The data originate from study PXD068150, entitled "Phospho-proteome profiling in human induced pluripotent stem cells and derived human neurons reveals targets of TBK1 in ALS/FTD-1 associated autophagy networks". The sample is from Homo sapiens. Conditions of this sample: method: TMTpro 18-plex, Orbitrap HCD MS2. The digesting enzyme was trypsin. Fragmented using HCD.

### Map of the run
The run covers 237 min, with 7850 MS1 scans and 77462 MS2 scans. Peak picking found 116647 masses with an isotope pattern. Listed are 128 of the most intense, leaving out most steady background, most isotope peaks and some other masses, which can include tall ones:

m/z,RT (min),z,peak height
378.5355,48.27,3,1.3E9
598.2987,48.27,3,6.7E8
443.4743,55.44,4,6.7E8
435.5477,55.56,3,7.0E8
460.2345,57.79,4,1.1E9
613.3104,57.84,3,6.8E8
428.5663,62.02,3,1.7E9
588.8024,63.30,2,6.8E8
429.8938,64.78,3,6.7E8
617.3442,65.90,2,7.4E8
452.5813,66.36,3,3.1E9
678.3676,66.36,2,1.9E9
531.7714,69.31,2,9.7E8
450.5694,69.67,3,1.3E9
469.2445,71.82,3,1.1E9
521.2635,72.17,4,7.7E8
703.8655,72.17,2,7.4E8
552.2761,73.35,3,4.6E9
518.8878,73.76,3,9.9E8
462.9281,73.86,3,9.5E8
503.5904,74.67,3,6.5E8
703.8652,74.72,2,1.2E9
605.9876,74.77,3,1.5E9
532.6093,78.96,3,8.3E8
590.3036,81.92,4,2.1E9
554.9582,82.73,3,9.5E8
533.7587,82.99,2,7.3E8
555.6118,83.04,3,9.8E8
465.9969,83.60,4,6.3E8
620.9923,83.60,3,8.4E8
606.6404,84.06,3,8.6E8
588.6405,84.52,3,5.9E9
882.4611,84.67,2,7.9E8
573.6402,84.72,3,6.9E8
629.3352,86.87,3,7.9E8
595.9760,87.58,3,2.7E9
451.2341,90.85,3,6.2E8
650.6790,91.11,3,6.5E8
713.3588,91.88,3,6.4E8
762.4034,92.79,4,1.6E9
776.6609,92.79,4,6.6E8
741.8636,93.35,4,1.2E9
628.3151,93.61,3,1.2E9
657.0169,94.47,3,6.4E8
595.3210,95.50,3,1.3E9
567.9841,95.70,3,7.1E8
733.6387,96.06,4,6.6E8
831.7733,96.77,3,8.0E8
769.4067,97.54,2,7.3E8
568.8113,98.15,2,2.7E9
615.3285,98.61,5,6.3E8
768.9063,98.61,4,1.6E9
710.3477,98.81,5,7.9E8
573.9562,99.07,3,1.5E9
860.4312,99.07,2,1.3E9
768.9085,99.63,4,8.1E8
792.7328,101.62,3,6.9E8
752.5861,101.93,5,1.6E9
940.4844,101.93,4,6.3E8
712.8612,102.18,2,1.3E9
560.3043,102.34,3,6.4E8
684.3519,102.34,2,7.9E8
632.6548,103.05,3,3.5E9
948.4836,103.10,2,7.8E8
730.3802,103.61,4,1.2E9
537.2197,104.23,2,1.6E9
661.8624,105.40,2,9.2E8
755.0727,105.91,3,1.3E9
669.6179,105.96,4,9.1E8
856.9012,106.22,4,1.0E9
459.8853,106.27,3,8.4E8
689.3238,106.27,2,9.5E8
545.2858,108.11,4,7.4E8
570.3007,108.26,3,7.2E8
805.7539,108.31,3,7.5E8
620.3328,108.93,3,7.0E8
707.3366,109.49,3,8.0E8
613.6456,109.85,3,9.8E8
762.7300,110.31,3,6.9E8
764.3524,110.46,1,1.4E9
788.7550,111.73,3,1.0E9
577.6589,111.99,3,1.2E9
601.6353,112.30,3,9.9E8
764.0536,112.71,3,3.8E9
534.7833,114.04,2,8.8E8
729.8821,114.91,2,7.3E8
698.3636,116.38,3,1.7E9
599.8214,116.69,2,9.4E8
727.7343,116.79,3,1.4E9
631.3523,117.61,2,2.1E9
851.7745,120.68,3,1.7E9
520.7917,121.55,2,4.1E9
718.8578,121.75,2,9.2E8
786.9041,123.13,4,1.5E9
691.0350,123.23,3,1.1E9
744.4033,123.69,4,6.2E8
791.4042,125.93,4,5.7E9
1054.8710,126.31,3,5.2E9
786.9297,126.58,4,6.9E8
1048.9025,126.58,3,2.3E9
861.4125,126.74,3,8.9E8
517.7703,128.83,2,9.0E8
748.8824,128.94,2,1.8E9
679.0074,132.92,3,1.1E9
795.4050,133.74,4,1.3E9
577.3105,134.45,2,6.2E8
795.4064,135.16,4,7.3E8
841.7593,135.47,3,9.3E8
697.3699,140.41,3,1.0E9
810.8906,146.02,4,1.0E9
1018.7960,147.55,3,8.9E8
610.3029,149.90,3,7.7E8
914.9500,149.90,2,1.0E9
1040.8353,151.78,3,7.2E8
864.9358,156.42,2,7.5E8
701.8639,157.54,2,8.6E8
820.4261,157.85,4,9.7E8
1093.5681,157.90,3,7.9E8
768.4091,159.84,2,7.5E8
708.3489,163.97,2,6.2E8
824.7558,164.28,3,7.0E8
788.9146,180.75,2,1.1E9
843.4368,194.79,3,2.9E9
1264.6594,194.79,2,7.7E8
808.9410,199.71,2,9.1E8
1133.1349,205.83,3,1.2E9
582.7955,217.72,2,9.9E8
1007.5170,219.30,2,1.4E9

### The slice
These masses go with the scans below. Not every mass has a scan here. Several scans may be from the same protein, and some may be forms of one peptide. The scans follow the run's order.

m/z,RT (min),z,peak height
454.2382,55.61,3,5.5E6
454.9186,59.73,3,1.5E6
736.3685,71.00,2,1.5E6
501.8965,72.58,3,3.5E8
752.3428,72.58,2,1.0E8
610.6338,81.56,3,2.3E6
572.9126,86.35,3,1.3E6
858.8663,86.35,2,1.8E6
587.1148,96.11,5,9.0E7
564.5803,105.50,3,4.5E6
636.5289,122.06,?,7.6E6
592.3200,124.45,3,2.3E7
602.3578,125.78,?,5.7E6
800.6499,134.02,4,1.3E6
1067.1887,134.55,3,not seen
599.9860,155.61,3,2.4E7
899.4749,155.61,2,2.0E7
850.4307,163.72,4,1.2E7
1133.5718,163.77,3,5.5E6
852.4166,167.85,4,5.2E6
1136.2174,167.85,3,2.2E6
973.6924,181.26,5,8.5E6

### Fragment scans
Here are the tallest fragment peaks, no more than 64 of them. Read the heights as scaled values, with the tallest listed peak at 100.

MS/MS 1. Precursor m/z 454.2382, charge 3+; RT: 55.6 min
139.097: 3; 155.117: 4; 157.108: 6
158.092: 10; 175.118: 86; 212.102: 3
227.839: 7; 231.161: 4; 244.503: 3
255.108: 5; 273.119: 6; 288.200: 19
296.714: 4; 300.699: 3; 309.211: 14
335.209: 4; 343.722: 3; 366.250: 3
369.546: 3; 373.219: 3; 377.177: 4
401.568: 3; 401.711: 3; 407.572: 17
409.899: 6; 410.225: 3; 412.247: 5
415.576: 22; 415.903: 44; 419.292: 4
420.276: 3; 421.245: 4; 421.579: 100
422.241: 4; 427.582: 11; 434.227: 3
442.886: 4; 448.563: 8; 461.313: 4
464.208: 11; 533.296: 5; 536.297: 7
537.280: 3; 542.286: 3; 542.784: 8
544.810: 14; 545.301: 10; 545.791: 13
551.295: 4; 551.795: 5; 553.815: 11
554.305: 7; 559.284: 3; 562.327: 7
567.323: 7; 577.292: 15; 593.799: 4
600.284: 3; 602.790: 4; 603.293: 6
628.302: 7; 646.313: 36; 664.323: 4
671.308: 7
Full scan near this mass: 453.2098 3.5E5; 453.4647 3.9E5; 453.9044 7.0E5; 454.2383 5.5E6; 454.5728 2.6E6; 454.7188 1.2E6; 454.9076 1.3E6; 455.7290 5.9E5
Best candidate: [+304.2071]-RRS[+79.9663]LSSDR [0.80] / none of these [0.20]
From: Putative RNA-binding protein 15B (RBM15B, Q8NDT2), if the peptide is right
Fragment matches: 175.118: y1 | 377.177: y3 | 464.208: y4 | 577.292: y5 | 461.313: b1 | 231.161: b1++ | 309.211: b2++ | 593.799: b7++ | 157.108: y1-H2O | 158.092: y1-NH3 | 273.119: y2-NH3 | 559.284: y5-H2O | 646.313: y6-H3PO4 | 401.711: y7-H3PO4++ | 300.699: b2-NH3++ | 343.722: b3-H3PO4++ | 544.810: b7-H3PO4++ | 421.579: precursor-H3PO4+++ | 448.563: precursor-NH3+++

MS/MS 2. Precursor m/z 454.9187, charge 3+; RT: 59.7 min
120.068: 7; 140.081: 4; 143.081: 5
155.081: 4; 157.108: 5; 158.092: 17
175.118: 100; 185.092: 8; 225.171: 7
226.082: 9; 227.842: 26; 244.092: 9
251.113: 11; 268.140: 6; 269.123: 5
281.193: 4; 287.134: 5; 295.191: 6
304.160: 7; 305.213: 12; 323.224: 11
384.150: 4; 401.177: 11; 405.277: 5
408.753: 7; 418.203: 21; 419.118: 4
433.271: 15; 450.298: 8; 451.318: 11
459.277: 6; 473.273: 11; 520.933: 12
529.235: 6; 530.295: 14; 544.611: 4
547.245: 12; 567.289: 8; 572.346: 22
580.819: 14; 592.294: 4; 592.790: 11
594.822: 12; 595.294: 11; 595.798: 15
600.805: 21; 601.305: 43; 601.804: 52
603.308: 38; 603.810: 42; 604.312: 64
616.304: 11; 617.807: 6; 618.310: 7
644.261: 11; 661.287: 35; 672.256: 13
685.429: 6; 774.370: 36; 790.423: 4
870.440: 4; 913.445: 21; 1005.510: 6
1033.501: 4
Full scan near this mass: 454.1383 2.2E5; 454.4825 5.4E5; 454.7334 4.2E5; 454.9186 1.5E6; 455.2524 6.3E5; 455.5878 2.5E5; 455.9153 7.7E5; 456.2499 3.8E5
Best candidate: [+304.2071]-QRLNENER [0.99]
From: Tyrosine-protein phosphatase non-receptor type 2 (PTPN2, P17706)
Fragment matches: 175.118: y1 | 304.160: y2 | 418.203: y3 | 547.245: y4 | 661.287: y5 | 774.370: y6 | 433.271: b1 | 295.191: b2++ | 408.753: b4++ | 473.273: b5++ | 530.295: b6++ | 594.822: b7++ | 157.108: y1-H2O | 158.092: y1-NH3 | 287.134: y2-NH3 | 401.177: y3-NH3 | 529.235: y4-H2O | 644.261: y5-NH3 | 913.445: y7-NH3 | 572.346: b2-NH3 | 685.429: b3-NH3 | 405.277: a1 | 226.082: internal NE-H2O | 244.092: internal NE | 305.213: cleaved tag

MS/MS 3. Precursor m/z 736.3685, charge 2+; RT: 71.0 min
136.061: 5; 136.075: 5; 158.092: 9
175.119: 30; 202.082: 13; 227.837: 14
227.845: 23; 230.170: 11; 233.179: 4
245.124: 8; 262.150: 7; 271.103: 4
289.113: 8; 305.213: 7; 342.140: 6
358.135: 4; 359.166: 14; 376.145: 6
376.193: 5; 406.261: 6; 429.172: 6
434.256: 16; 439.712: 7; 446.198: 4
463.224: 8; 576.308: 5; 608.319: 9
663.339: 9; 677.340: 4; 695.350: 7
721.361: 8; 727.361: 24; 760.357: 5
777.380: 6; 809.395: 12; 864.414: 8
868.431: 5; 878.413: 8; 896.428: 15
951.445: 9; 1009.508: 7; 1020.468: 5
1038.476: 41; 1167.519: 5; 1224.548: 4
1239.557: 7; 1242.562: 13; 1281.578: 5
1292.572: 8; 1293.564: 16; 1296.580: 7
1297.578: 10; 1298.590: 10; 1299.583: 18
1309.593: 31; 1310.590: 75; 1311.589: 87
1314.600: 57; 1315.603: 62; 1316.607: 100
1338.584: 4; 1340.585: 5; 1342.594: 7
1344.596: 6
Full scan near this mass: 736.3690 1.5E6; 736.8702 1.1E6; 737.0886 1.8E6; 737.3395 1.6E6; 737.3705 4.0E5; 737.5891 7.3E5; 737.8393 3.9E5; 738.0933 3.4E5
Best candidate: [+304.2071]-ESSSNSLSNSR [0.99]
From: Putative RNA-binding protein 15B (RBM15B, Q8NDT2)
Fragment matches: 175.119: y1 | 262.150: y2 | 376.193: y3 | 463.224: y4 | 576.308: y5 | 663.339: y6 | 777.380: y7 | 864.414: y8 | 951.445: y9 | 1038.476: y10 | 434.256: b1 | 608.319: b3 | 695.350: b4 | 809.395: b5 | 896.428: b6 | 1009.508: b7 | 158.092: y1-NH3 | 245.124: y2-NH3 | 359.166: y3-NH3 | 446.198: y4-NH3 | 760.357: y7-NH3 | 1020.468: y10-H2O | 677.340: b4-H2O | 878.413: b6-H2O | 406.261: a1 | 868.431: a6 | 727.361: precursor-H2O++ | 271.103: internal SSN-H2O | 289.113: internal SSN | 376.145: internal SSSN | 305.213: cleaved tag

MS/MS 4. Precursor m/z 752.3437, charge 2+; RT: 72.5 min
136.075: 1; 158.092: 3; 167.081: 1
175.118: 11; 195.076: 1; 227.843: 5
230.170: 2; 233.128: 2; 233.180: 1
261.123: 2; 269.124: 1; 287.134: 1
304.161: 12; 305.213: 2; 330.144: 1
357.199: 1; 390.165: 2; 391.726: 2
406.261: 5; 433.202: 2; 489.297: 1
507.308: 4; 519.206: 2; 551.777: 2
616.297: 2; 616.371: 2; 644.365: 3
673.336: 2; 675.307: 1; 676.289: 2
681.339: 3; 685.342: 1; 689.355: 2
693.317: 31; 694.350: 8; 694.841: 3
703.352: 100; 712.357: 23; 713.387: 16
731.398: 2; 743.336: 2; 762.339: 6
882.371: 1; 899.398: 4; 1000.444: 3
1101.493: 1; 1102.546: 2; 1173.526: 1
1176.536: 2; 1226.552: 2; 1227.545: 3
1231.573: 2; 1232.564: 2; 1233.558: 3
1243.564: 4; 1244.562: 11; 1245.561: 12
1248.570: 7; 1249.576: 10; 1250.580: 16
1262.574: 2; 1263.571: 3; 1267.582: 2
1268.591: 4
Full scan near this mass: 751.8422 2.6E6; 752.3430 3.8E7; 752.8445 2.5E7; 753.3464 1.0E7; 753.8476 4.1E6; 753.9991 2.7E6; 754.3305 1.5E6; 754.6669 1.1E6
Best candidate: [+304.2071]-TTHS[+79.9663]PYEER [0.99]
From: Putative RNA-binding protein 15B (RBM15B, Q8NDT2)
Fragment matches: 175.118: y1 | 304.161: y2 | 433.202: y3 | 693.317: y5 | 406.261: b1 | 507.308: b2 | 644.365: b3 | 158.092: y1-NH3 | 287.134: y2-NH3 | 675.307: y5-H2O | 676.289: y5-NH3 | 762.339: y6-H3PO4 | 899.398: y7-H3PO4 | 1000.444: y8-H3PO4 | 489.297: b2-H2O | 713.387: b4-H3PO4 | 357.199: b4-H3PO4++ | 1102.546: b7-H3PO4 | 551.777: b7-H3PO4++ | 616.297: b8-H3PO4++ | 616.371: a3 | 703.352: precursor-H3PO4++ | 743.336: precursor-H2O++ | 233.128: internal PY-CO | 261.123: internal PY | 390.165: internal PYE | 519.206: internal PYEE | 136.075: immonium Y | 305.213: cleaved tag

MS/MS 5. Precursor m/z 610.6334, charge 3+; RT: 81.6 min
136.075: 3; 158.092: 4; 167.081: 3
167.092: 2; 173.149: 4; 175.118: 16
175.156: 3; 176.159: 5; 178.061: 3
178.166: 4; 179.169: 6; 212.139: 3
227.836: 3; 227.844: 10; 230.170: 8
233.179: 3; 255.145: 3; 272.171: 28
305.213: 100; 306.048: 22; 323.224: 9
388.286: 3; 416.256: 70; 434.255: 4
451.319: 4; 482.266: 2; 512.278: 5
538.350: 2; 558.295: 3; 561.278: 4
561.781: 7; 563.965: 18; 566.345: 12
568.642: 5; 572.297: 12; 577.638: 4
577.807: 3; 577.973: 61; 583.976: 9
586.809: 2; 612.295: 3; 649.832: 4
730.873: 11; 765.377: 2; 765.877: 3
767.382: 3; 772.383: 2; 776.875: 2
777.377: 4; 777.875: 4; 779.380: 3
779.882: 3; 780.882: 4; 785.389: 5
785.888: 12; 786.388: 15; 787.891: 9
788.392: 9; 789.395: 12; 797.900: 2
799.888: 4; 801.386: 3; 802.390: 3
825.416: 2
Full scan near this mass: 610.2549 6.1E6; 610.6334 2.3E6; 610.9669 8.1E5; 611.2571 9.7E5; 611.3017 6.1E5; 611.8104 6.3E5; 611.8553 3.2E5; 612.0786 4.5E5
Best candidate: unidentified

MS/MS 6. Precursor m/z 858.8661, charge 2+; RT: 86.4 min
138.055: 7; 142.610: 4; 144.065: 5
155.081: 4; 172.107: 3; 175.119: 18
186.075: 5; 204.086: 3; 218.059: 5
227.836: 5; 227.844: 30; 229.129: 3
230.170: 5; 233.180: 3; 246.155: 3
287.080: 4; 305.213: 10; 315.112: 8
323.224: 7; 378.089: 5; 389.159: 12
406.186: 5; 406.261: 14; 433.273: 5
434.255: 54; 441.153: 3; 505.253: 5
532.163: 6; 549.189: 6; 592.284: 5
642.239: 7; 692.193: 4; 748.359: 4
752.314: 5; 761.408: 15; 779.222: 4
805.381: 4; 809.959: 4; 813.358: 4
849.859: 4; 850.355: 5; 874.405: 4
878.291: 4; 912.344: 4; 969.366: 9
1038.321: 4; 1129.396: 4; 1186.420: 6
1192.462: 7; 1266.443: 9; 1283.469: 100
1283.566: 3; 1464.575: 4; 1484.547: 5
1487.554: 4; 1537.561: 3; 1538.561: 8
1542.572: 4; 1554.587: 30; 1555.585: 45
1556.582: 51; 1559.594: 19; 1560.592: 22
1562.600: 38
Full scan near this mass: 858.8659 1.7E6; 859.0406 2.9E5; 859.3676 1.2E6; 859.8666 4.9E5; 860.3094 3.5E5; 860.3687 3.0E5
Best candidate: [+304.2071]-EPGC[+57.0215]GC[+57.0215]C[+57.0215]SVC[+57.0215]AR [0.99]
From: Insulin-like growth factor-binding protein 2 (IGFBP2, P18065)
Fragment matches: 175.119: y1 | 246.155: y2 | 406.186: y3 | 505.253: y4 | 592.284: y5 | 752.314: y6 | 912.344: y7 | 969.366: y8 | 1129.396: y9 | 1186.420: y10 | 1283.469: y11 | 642.239: y11++ | 434.255: b1 | 748.359: b4 | 805.381: b5 | 229.129: y2-NH3 | 389.159: y3-NH3 | 1266.443: y11-NH3 | 406.261: a1 | 849.859: precursor-H2O++ | 850.355: precursor-NH3++ | 155.081: internal PG | 218.059: internal GC[+57.0215] | 315.112: internal PGC[+57.0215] | 378.089: internal C[+57.0215]GC[+57.0215] | 532.163: internal PGC[+57.0215]GC[+57.0215] | 692.193: internal PGC[+57.0215]GC[+57.0215]C[+57.0215] | 305.213: cleaved tag

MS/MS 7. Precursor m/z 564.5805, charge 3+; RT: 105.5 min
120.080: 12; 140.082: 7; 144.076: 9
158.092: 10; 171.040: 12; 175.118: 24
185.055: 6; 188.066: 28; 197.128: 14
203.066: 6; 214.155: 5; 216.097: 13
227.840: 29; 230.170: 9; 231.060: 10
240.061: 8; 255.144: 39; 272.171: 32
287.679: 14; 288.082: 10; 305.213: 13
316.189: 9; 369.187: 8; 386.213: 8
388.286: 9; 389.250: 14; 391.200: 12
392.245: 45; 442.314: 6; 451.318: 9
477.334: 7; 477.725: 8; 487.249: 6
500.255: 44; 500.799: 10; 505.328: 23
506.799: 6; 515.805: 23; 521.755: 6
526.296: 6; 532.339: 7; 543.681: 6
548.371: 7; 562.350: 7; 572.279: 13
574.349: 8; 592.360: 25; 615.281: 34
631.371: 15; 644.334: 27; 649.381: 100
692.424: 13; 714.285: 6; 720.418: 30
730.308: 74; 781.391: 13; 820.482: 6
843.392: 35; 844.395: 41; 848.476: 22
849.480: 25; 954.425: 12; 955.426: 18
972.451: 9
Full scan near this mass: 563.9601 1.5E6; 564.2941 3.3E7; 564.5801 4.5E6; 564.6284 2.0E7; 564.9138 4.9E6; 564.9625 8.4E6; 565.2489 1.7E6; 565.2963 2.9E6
Best candidate: [+304.2071]-SSLGARY[+79.9663]T[+79.9663]GC[+57.0215]R [0.30] / [+304.2071]-SLSGARY[+79.9663]T[+79.9663]GC[+57.0215]R [0.05] / none of these [0.65]
Two adjacent residues could be the other way round.
From: Mucin-16 (MUC16, Q8WXI7), if the peptide is right
Fragment matches for the leading candidate: 175.118: y1 | 392.245: b1 | 592.360: b3 | 649.381: b4 | 720.418: b5 | 158.092: y1-NH3 | 574.349: b3-H2O | 631.371: b4-H2O | 692.424: a5 | 305.213: cleaved tag

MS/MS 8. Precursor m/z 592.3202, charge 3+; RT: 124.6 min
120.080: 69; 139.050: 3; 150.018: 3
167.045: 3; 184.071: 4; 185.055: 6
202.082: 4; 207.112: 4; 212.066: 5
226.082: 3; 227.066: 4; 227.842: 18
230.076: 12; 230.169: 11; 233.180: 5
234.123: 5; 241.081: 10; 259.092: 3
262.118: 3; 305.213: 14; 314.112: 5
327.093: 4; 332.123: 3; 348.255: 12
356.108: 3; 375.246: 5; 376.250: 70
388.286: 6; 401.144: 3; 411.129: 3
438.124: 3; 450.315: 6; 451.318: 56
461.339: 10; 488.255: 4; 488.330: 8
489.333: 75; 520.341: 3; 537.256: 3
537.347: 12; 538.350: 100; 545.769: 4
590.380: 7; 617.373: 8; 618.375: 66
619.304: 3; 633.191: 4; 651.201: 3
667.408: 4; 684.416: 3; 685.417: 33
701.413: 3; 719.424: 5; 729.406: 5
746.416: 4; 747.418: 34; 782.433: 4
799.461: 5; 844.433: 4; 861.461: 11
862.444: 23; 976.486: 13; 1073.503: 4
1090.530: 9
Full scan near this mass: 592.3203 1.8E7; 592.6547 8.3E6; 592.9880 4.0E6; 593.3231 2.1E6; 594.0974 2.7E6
Best candidate: not identified

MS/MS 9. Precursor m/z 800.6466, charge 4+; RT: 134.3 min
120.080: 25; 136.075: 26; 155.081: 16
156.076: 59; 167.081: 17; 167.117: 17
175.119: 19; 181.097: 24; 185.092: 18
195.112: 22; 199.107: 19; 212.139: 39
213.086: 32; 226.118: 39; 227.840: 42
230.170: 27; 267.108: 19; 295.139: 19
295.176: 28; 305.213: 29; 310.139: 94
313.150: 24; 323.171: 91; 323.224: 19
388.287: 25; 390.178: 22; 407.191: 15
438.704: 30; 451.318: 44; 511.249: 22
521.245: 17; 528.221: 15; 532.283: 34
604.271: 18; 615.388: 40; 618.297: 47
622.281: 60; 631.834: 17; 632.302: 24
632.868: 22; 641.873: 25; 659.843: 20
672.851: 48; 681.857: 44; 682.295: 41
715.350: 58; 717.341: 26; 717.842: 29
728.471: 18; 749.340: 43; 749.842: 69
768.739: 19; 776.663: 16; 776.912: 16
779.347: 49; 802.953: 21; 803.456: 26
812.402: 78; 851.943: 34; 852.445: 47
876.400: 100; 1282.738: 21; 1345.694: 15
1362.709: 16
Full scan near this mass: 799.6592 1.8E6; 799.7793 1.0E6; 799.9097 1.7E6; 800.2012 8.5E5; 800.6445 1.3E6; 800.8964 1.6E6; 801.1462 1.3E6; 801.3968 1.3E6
Best candidate: [+304.2071]-RATLGPT[+79.9663]PTTPPQPPDPSQPPPGPM[+15.9949]QH [0.65] / [+304.2071]-RAT[+79.9663]LGPTPTTPPQPPDPSQPPPGPM[+15.9949]QH [0.10] / [+304.2071]-RATLGPTPTT[+79.9663]PPQPPDPSQPPPGPM[+15.9949]QH [0.10] / none of these [0.15]
Too few site-determining ions to place the modification firmly.
From: E3 ubiquitin-protein ligase PPP1R11 (PPP1R11, O60927)
Fragment matches for the leading candidate: 156.076: y1 | 528.221: y4 | 682.295: y6 | 779.347: y7 | 390.178: y7++ | 876.400: y8 | 438.704: y8++ | 749.340: y14++ | 851.943: b13++ | 267.108: y2-NH3 | 521.245: y5-CH4SO | 618.297: y6-CH4SO | 715.350: y7-CH4SO | 812.402: y8-CH4SO | 717.341: y14-CH4SO++ | 615.388: b3-H2O | 728.471: b4-H2O | 532.283: b7-H2O++ | 1282.738: b10-H3PO4 | 1362.709: b10-H2O | 641.873: b10-H3PO4++ | 681.857: b10-H2O++ | 802.953: b13-H3PO4++ | 295.139: internal PSQ-H2O | 310.139: internal PPD | 313.150: internal PSQ | 323.171: internal PPQ | 407.191: internal PPDP | 622.281: internal PPDPSQ | 632.302: internal PPQPPD | 305.213: cleaved tag | 717.842: y14-CH4SO++ isotope | 749.842: y14++ isotope | 803.456: b13-H3PO4++ isotope | 852.445: b13++ isotope

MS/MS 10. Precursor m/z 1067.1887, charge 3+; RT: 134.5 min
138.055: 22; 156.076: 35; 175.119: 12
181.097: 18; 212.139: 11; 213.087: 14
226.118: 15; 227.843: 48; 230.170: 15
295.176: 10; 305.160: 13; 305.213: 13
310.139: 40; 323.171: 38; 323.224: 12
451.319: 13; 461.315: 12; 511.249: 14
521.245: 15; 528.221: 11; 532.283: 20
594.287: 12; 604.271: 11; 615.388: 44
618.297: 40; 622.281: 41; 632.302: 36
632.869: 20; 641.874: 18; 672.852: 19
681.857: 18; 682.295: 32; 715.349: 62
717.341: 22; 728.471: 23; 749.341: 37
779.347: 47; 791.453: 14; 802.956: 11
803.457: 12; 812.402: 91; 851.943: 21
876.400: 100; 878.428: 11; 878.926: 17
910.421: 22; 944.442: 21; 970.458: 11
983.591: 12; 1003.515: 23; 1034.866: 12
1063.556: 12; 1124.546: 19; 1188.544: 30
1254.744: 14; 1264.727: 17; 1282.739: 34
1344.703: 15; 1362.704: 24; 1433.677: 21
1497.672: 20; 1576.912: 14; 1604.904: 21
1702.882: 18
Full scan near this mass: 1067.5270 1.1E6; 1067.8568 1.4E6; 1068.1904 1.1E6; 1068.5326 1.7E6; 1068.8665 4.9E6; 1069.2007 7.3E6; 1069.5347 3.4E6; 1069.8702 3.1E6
Best candidate: [+304.2071]-RATLGPT[+79.9663]PTTPPQPPDPSQPPPGPM[+15.9949]QH [0.50] / [+304.2071]-RAT[+79.9663]LGPTPTTPPQPPDPSQPPPGPM[+15.9949]QH [0.35] / none of these [0.15]
Too few site-determining ions to place the modification firmly.
From: E3 ubiquitin-protein ligase PPP1R11 (PPP1R11, O60927)
Fragment matches for the leading candidate: 156.076: y1 | 528.221: y4 | 682.295: y6 | 779.347: y7 | 876.400: y8 | 1188.544: y11 | 1497.672: y14 | 749.341: y14++ | 910.421: y17++ | 461.315: b1 | 1702.882: b13 | 851.943: b13++ | 521.245: y5-CH4SO | 618.297: y6-CH4SO | 715.349: y7-CH4SO | 812.402: y8-CH4SO | 1124.546: y11-CH4SO | 1433.677: y14-CH4SO | 717.341: y14-CH4SO++ | 878.428: y17-CH4SO++ | 615.388: b3-H2O | 728.471: b4-H2O | 983.591: b7-H3PO4 | 1063.556: b7-H2O | 532.283: b7-H2O++ | 1282.739: b10-H3PO4 | 1362.704: b10-H2O | 641.874: b10-H3PO4++ | 681.857: b10-H2O++ | 1604.904: b13-H3PO4 | 802.956: b13-H3PO4++ | 213.087: internal PD | 226.118: internal PQ | 310.139: internal PPD | 323.171: internal PPQ | 622.281: internal PPDPSQ | 632.302: internal PPQPPD | 305.213: cleaved tag | 803.457: b13-H3PO4++ isotope | 878.926: y17-CH4SO++ isotope

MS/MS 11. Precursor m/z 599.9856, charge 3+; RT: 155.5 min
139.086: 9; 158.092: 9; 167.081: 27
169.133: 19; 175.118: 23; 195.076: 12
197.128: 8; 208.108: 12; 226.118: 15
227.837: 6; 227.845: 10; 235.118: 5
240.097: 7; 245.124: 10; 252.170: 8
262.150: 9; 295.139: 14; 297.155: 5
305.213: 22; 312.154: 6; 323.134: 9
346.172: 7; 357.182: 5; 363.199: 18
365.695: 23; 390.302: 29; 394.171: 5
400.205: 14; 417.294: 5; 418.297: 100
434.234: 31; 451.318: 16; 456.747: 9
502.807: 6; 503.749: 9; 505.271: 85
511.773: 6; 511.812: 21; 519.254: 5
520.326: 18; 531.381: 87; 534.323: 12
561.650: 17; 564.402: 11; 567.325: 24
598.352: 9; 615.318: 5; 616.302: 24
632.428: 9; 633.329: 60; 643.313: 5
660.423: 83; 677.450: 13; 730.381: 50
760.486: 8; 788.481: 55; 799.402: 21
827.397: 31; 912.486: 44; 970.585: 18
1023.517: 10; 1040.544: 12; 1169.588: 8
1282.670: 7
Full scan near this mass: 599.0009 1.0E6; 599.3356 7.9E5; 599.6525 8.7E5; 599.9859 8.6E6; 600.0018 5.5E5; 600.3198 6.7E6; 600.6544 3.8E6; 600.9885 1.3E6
Best candidate: [+304.2071]-IIEQLS[+79.9663]PQAATSR [0.99]
From: DNA excision repair protein ERCC-6 (ERCC6, Q03468)
Fragment matches: 175.118: y1 | 262.150: y2 | 363.199: y3 | 434.234: y4 | 505.271: y5 | 633.329: y6 | 730.381: y7 | 365.695: y7++ | 418.297: b1 | 531.381: b2 | 660.423: b3 | 788.481: b4 | 158.092: y1-NH3 | 245.124: y2-NH3 | 346.172: y3-NH3 | 615.318: y6-H2O | 616.302: y6-NH3 | 357.182: y7-NH3++ | 799.402: y8-H3PO4 | 400.205: y8-H3PO4++ | 912.486: y9-H3PO4 | 456.747: y9-H3PO4++ | 1040.544: y10-H3PO4 | 1169.588: y11-H3PO4 | 1282.670: y12-H3PO4 | 970.585: b6-H3PO4 | 390.302: a1 | 632.428: a3 | 760.486: a4 | 567.325: precursor-H3PO4+++ | 226.118: internal PQ | 297.155: internal PQA | 305.213: cleaved tag

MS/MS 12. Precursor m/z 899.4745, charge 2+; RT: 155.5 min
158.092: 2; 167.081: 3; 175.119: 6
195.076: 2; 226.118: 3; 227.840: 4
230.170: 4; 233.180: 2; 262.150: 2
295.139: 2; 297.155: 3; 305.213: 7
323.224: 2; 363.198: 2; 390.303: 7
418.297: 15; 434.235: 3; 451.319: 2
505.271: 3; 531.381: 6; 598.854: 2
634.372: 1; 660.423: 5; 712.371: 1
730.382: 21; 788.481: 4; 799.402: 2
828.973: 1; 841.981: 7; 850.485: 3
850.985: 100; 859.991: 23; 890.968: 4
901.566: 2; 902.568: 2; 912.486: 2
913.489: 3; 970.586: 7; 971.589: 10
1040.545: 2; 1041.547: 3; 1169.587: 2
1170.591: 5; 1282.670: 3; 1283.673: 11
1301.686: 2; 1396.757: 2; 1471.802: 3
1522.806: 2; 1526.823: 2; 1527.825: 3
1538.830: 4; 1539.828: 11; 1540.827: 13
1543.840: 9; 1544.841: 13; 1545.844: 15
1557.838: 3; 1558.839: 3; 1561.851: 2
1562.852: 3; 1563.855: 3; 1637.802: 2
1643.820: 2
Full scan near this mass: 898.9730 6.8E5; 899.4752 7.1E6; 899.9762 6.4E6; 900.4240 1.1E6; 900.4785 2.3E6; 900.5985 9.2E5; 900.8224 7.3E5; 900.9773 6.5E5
The same neutral mass as scan 11, at another charge and at about the same time. The peaks in common include that scan's b3, b4, y1, y2, y3, y4, y5 and y7.
Best candidate: [+304.2071]-IIEQLS[+79.9663]PQAATSR [0.99]
From: DNA excision repair protein ERCC-6 (ERCC6, Q03468)
Fragment matches: 175.119: y1 | 262.150: y2 | 363.198: y3 | 434.235: y4 | 505.271: y5 | 730.382: y7 | 418.297: b1 | 531.381: b2 | 660.423: b3 | 788.481: b4 | 901.566: b5 | 158.092: y1-NH3 | 712.371: y7-H2O | 799.402: y8-H3PO4 | 912.486: y9-H3PO4 | 1040.545: y10-H3PO4 | 1169.587: y11-H3PO4 | 1282.670: y12-H3PO4 | 970.586: b6-H3PO4 | 390.303: a1 | 850.485: precursor-H3PO4++ | 297.155: internal PQA | 305.213: cleaved tag

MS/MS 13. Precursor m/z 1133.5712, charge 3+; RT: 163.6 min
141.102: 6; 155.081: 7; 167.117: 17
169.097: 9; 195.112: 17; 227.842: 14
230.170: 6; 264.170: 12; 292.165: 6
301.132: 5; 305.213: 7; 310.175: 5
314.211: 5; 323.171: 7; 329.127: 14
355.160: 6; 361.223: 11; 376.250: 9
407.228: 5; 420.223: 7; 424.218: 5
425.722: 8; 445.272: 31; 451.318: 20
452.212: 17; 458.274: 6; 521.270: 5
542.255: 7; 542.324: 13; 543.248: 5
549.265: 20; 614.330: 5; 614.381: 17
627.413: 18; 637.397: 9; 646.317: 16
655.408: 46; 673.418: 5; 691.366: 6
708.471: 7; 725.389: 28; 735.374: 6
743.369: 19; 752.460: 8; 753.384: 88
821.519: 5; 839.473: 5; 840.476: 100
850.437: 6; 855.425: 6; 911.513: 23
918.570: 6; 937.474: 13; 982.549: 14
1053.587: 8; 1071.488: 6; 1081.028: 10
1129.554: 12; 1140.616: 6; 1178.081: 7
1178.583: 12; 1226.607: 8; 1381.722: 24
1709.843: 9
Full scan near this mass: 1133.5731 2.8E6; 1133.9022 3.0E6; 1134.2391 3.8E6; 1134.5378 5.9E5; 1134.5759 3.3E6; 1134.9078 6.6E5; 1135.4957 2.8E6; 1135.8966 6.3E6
Best candidate: [+304.2071]-AS[+79.9663]PLPPPPPPPGAEPAC[+57.0215]PGSSAAAPEYK[+304.2071] [0.99]
From: Putative RNA-binding protein 15B (RBM15B, Q8NDT2)
Fragment matches: 451.318: y1 | 614.381: y2 | 840.476: y4 | 911.513: y5 | 982.549: y6 | 1053.587: y7 | 1140.616: y8 | 614.330: y9++ | 1381.722: y11 | 691.366: y11++ | 1709.843: y14 | 855.425: y14++ | 1081.028: y19++ | 1129.554: y20++ | 1178.081: y21++ | 1226.607: y22++ | 376.250: b1 | 543.248: b2 | 753.384: b4 | 850.437: b5 | 445.272: b2-H3PO4 | 542.324: b3-H3PO4 | 655.408: b4-H3PO4 | 735.374: b4-H2O | 752.460: b5-H3PO4 | 725.389: a4 | 141.102: internal PA-CO | 155.081: internal PG | 167.117: internal PP-CO | 169.097: internal PA | 195.112: internal PP | 292.165: internal PPP | 323.171: internal PPGA | 329.127: internal PAC[+57.0215] | 355.160: internal PGAE | 420.223: internal PPPGA | 452.212: internal PPGAE | 549.265: internal PPPGAE | 305.213: cleaved tag | 1178.583: y21++ isotope

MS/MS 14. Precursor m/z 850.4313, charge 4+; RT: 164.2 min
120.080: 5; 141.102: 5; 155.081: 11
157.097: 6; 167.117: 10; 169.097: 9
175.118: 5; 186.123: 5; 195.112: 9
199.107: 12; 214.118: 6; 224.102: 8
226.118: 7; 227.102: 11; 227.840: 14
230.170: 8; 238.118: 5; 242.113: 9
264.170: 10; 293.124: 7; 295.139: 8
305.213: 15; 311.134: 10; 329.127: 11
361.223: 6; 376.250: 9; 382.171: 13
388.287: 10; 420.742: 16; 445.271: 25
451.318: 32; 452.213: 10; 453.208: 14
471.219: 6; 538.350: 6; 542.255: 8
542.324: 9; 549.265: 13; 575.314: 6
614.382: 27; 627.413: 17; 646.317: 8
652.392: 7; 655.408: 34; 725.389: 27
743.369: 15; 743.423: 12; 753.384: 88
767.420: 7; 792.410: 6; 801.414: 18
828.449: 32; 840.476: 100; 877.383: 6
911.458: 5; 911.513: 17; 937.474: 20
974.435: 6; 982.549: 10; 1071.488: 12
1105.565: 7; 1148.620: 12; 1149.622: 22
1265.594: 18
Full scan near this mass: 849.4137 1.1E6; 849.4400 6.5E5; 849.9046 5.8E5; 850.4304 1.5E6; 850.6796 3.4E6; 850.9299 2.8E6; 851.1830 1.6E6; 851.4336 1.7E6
Same neutral mass as scan 13, at another charge. Shared peaks include scan 13's b1, b4, y1, y2, y4, y5 and y6.
Best candidate: [+304.2071]-AS[+79.9663]PLPPPPPPPGAEPAC[+57.0215]PGSSAAAPEYK[+304.2071] [0.90]
From: Putative RNA-binding protein 15B (RBM15B, Q8NDT2)
Fragment matches: 451.318: y1 | 614.382: y2 | 743.423: y3 | 840.476: y4 | 420.742: y4++ | 911.513: y5 | 982.549: y6 | 376.250: b1 | 753.384: b4 | 445.271: b2-H3PO4 | 542.324: b3-H3PO4 | 655.408: b4-H3PO4 | 725.389: a4 | 141.102: internal PA-CO | 155.081: internal PG | 167.117: internal PP-CO | 169.097: internal PA | 195.112: internal PP | 199.107: internal EP-CO | 214.118: internal AAA | 224.102: internal PGS-H2O | 226.118: internal PGA | 227.102: internal EP | 242.113: internal PGS | 329.127: internal PAC[+57.0215] | 452.213: internal PPGAE | 471.219: internal PGSSAA | 549.265: internal PPPGAE | 305.213: cleaved tag

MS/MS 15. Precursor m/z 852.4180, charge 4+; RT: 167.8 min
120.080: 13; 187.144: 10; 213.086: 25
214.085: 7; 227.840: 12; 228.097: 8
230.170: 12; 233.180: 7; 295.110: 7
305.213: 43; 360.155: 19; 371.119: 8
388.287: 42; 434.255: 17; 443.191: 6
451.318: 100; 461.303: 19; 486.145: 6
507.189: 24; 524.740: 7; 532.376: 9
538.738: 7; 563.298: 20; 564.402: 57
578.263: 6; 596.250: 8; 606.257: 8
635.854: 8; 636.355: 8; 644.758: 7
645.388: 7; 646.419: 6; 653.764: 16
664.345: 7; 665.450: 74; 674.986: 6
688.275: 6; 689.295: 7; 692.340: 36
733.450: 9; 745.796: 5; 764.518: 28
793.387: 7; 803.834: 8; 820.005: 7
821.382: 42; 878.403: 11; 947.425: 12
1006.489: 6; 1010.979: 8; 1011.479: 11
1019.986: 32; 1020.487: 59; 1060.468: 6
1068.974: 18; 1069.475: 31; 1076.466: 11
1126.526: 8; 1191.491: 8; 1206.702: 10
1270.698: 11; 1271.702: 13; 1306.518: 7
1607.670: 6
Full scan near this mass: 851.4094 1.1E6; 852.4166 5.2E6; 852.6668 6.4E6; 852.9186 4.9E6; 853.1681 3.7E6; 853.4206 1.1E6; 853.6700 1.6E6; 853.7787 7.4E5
Best candidate: [+304.2071]-EEEEGS[+79.9663]EDDSNVK[+304.2071]PDFM[+15.9949]VTLK[+304.2071] [0.99]
From: Protein FAM13A (FAM13A, O94988)
Fragment matches: 451.318: y1 | 564.402: y2 | 665.450: y3 | 764.518: y4 | 1270.698: y8 | 635.854: y8++ | 434.255: b1 | 563.298: b2 | 692.340: b3 | 821.382: b4 | 878.403: b5 | 1068.974: b13++ | 1206.702: y8-CH4SO | 947.425: b6-H3PO4 | 1076.466: b7-H3PO4 | 1191.491: b8-H3PO4 | 1306.518: b9-H3PO4 | 1019.986: b13-H3PO4++ | 1060.468: b13-NH3++ | 664.345: a3 | 793.387: a4 | 213.086: internal PD | 295.110: internal FM[+15.9949] | 360.155: internal PDF | 507.189: internal PDFM[+15.9949] | 532.376: internal VK[+304.2071] | 606.257: internal PDFM[+15.9949]V | 645.388: internal K[+304.2071]PD | 646.419: internal NVK[+304.2071] | 733.450: internal SNVK[+304.2071] | 120.080: immonium F | 305.213: cleaved tag | 636.355: y8++ isotope | 1020.487: b13-H3PO4++ isotope | 1069.475: b13++ isotope | 1271.702: y8 isotope

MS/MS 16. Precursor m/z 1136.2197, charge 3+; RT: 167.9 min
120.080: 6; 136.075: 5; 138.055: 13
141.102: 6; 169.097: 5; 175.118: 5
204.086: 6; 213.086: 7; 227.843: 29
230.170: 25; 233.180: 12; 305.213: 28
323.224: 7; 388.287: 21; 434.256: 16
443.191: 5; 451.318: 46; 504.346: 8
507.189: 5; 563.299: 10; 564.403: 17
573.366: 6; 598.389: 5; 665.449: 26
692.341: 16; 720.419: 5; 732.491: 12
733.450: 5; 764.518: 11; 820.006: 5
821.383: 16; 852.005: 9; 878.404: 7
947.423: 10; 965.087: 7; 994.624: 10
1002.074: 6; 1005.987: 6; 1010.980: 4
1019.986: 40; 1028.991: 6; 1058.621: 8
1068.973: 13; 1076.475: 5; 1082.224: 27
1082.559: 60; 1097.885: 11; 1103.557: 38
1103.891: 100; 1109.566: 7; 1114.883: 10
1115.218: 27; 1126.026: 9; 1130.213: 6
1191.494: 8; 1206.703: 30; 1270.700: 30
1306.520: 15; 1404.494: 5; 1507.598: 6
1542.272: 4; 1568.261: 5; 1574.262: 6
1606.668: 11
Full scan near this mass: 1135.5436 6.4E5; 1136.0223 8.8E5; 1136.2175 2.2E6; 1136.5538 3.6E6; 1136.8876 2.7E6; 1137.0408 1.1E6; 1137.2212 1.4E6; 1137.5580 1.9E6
Same neutral mass as scan 15, in a different charge state and at about the same time. Recurring here: scan 15's b4, b5, b13++, y1, y2, y3, y4 and y8.
Best candidate: [+304.2071]-EEEEGS[+79.9663]EDDSNVK[+304.2071]PDFM[+15.9949]VTLK[+304.2071] [0.99]
From: Protein FAM13A (FAM13A, O94988)
Fragment matches: 451.318: y1 | 564.403: y2 | 665.449: y3 | 764.518: y4 | 1058.621: y6 | 1270.700: y8 | 852.005: y9++ | 1002.074: y12++ | 434.256: b1 | 563.299: b2 | 692.341: b3 | 821.383: b4 | 878.404: b5 | 1404.494: b9 | 1068.973: b13++ | 994.624: y6-CH4SO | 1206.703: y8-CH4SO | 820.006: y9-CH4SO++ | 947.423: b6-H3PO4 | 1076.475: b7-H3PO4 | 1191.494: b8-H3PO4 | 1306.520: b9-H3PO4 | 1507.598: b11-H3PO4 | 1606.668: b12-H3PO4 | 1019.986: b13-H3PO4++ | 1126.026: b15-H3PO4++ | 1103.557: precursor-H3PO4+++ | 1114.883: precursor-CH4SO+++ | 1130.213: precursor-H2O+++ | 213.086: internal PD | 507.189: internal PDFM[+15.9949] | 733.450: internal SNVK[+304.2071] | 120.080: immonium F | 305.213: cleaved tag | 1103.891: precursor-H3PO4+++ isotope | 1115.218: precursor-CH4SO+++ isotope

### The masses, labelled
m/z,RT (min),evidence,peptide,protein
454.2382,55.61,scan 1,[+304.2071]-RRS[+79.9663]LSSDR (uncertain),"RBM15B, if the peptide is right"
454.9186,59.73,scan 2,[+304.2071]-QRLNENER,PTPN2
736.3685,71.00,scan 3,[+304.2071]-ESSSNSLSNSR,RBM15B
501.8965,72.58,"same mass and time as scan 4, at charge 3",[+304.2071]-TTHS[+79.9663]PYEER,RBM15B
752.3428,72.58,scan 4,[+304.2071]-TTHS[+79.9663]PYEER,RBM15B
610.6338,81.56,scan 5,unknown,-
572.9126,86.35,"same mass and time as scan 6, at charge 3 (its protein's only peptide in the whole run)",[+304.2071]-EPGC[+57.0215]GC[+57.0215]C[+57.0215]SVC[+57.0215]AR,IGFBP2 (rests on one peptide)
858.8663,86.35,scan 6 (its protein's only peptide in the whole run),[+304.2071]-EPGC[+57.0215]GC[+57.0215]C[+57.0215]SVC[+57.0215]AR,IGFBP2 (rests on one peptide)
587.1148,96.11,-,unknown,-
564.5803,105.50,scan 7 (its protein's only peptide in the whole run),[+304.2071]-SSLGARY[+79.9663]T[+79.9663]GC[+57.0215]R (only a guess),"MUC16, if the peptide is right (rests on one peptide)"
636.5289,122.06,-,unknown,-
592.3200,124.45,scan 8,unknown,-
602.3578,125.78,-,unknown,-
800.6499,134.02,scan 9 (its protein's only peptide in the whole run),[+304.2071]-RATLGPT[+79.9663]PTTPPQPPDPSQPPPGPM[+15.9949]QH (site uncertain),PPP1R11 (rests on one peptide)
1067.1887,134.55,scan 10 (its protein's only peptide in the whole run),[+304.2071]-RATLGPT[+79.9663]PTTPPQPPDPSQPPPGPM[+15.9949]QH (site uncertain),PPP1R11 (rests on one peptide)
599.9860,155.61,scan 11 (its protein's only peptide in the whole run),[+304.2071]-IIEQLS[+79.9663]PQAATSR,ERCC6 (rests on one peptide)
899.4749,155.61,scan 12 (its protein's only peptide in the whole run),[+304.2071]-IIEQLS[+79.9663]PQAATSR,ERCC6 (rests on one peptide)
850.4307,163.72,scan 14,[+304.2071]-AS[+79.9663]PLPPPPPPPGAEPAC[+57.0215]PGSSAAAPEYK[+304.2071],RBM15B
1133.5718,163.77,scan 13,[+304.2071]-AS[+79.9663]PLPPPPPPPGAEPAC[+57.0215]PGSSAAAPEYK[+304.2071],RBM15B
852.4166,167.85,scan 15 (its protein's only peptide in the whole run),[+304.2071]-EEEEGS[+79.9663]EDDSNVK[+304.2071]PDFM[+15.9949]VTLK[+304.2071],FAM13A (rests on one peptide)
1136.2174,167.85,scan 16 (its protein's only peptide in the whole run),[+304.2071]-EEEEGS[+79.9663]EDDSNVK[+304.2071]PDFM[+15.9949]VTLK[+304.2071],FAM13A (rests on one peptide)
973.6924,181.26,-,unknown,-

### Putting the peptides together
- Scans 3, 4, 13 and 14: 3 peptides of Putative RNA-binding protein 15B (RBM15B, Q8NDT2). These scans cover residues 112-139, 606-614 and 647-657 of its 890 residues. Scan 1 may belong here too.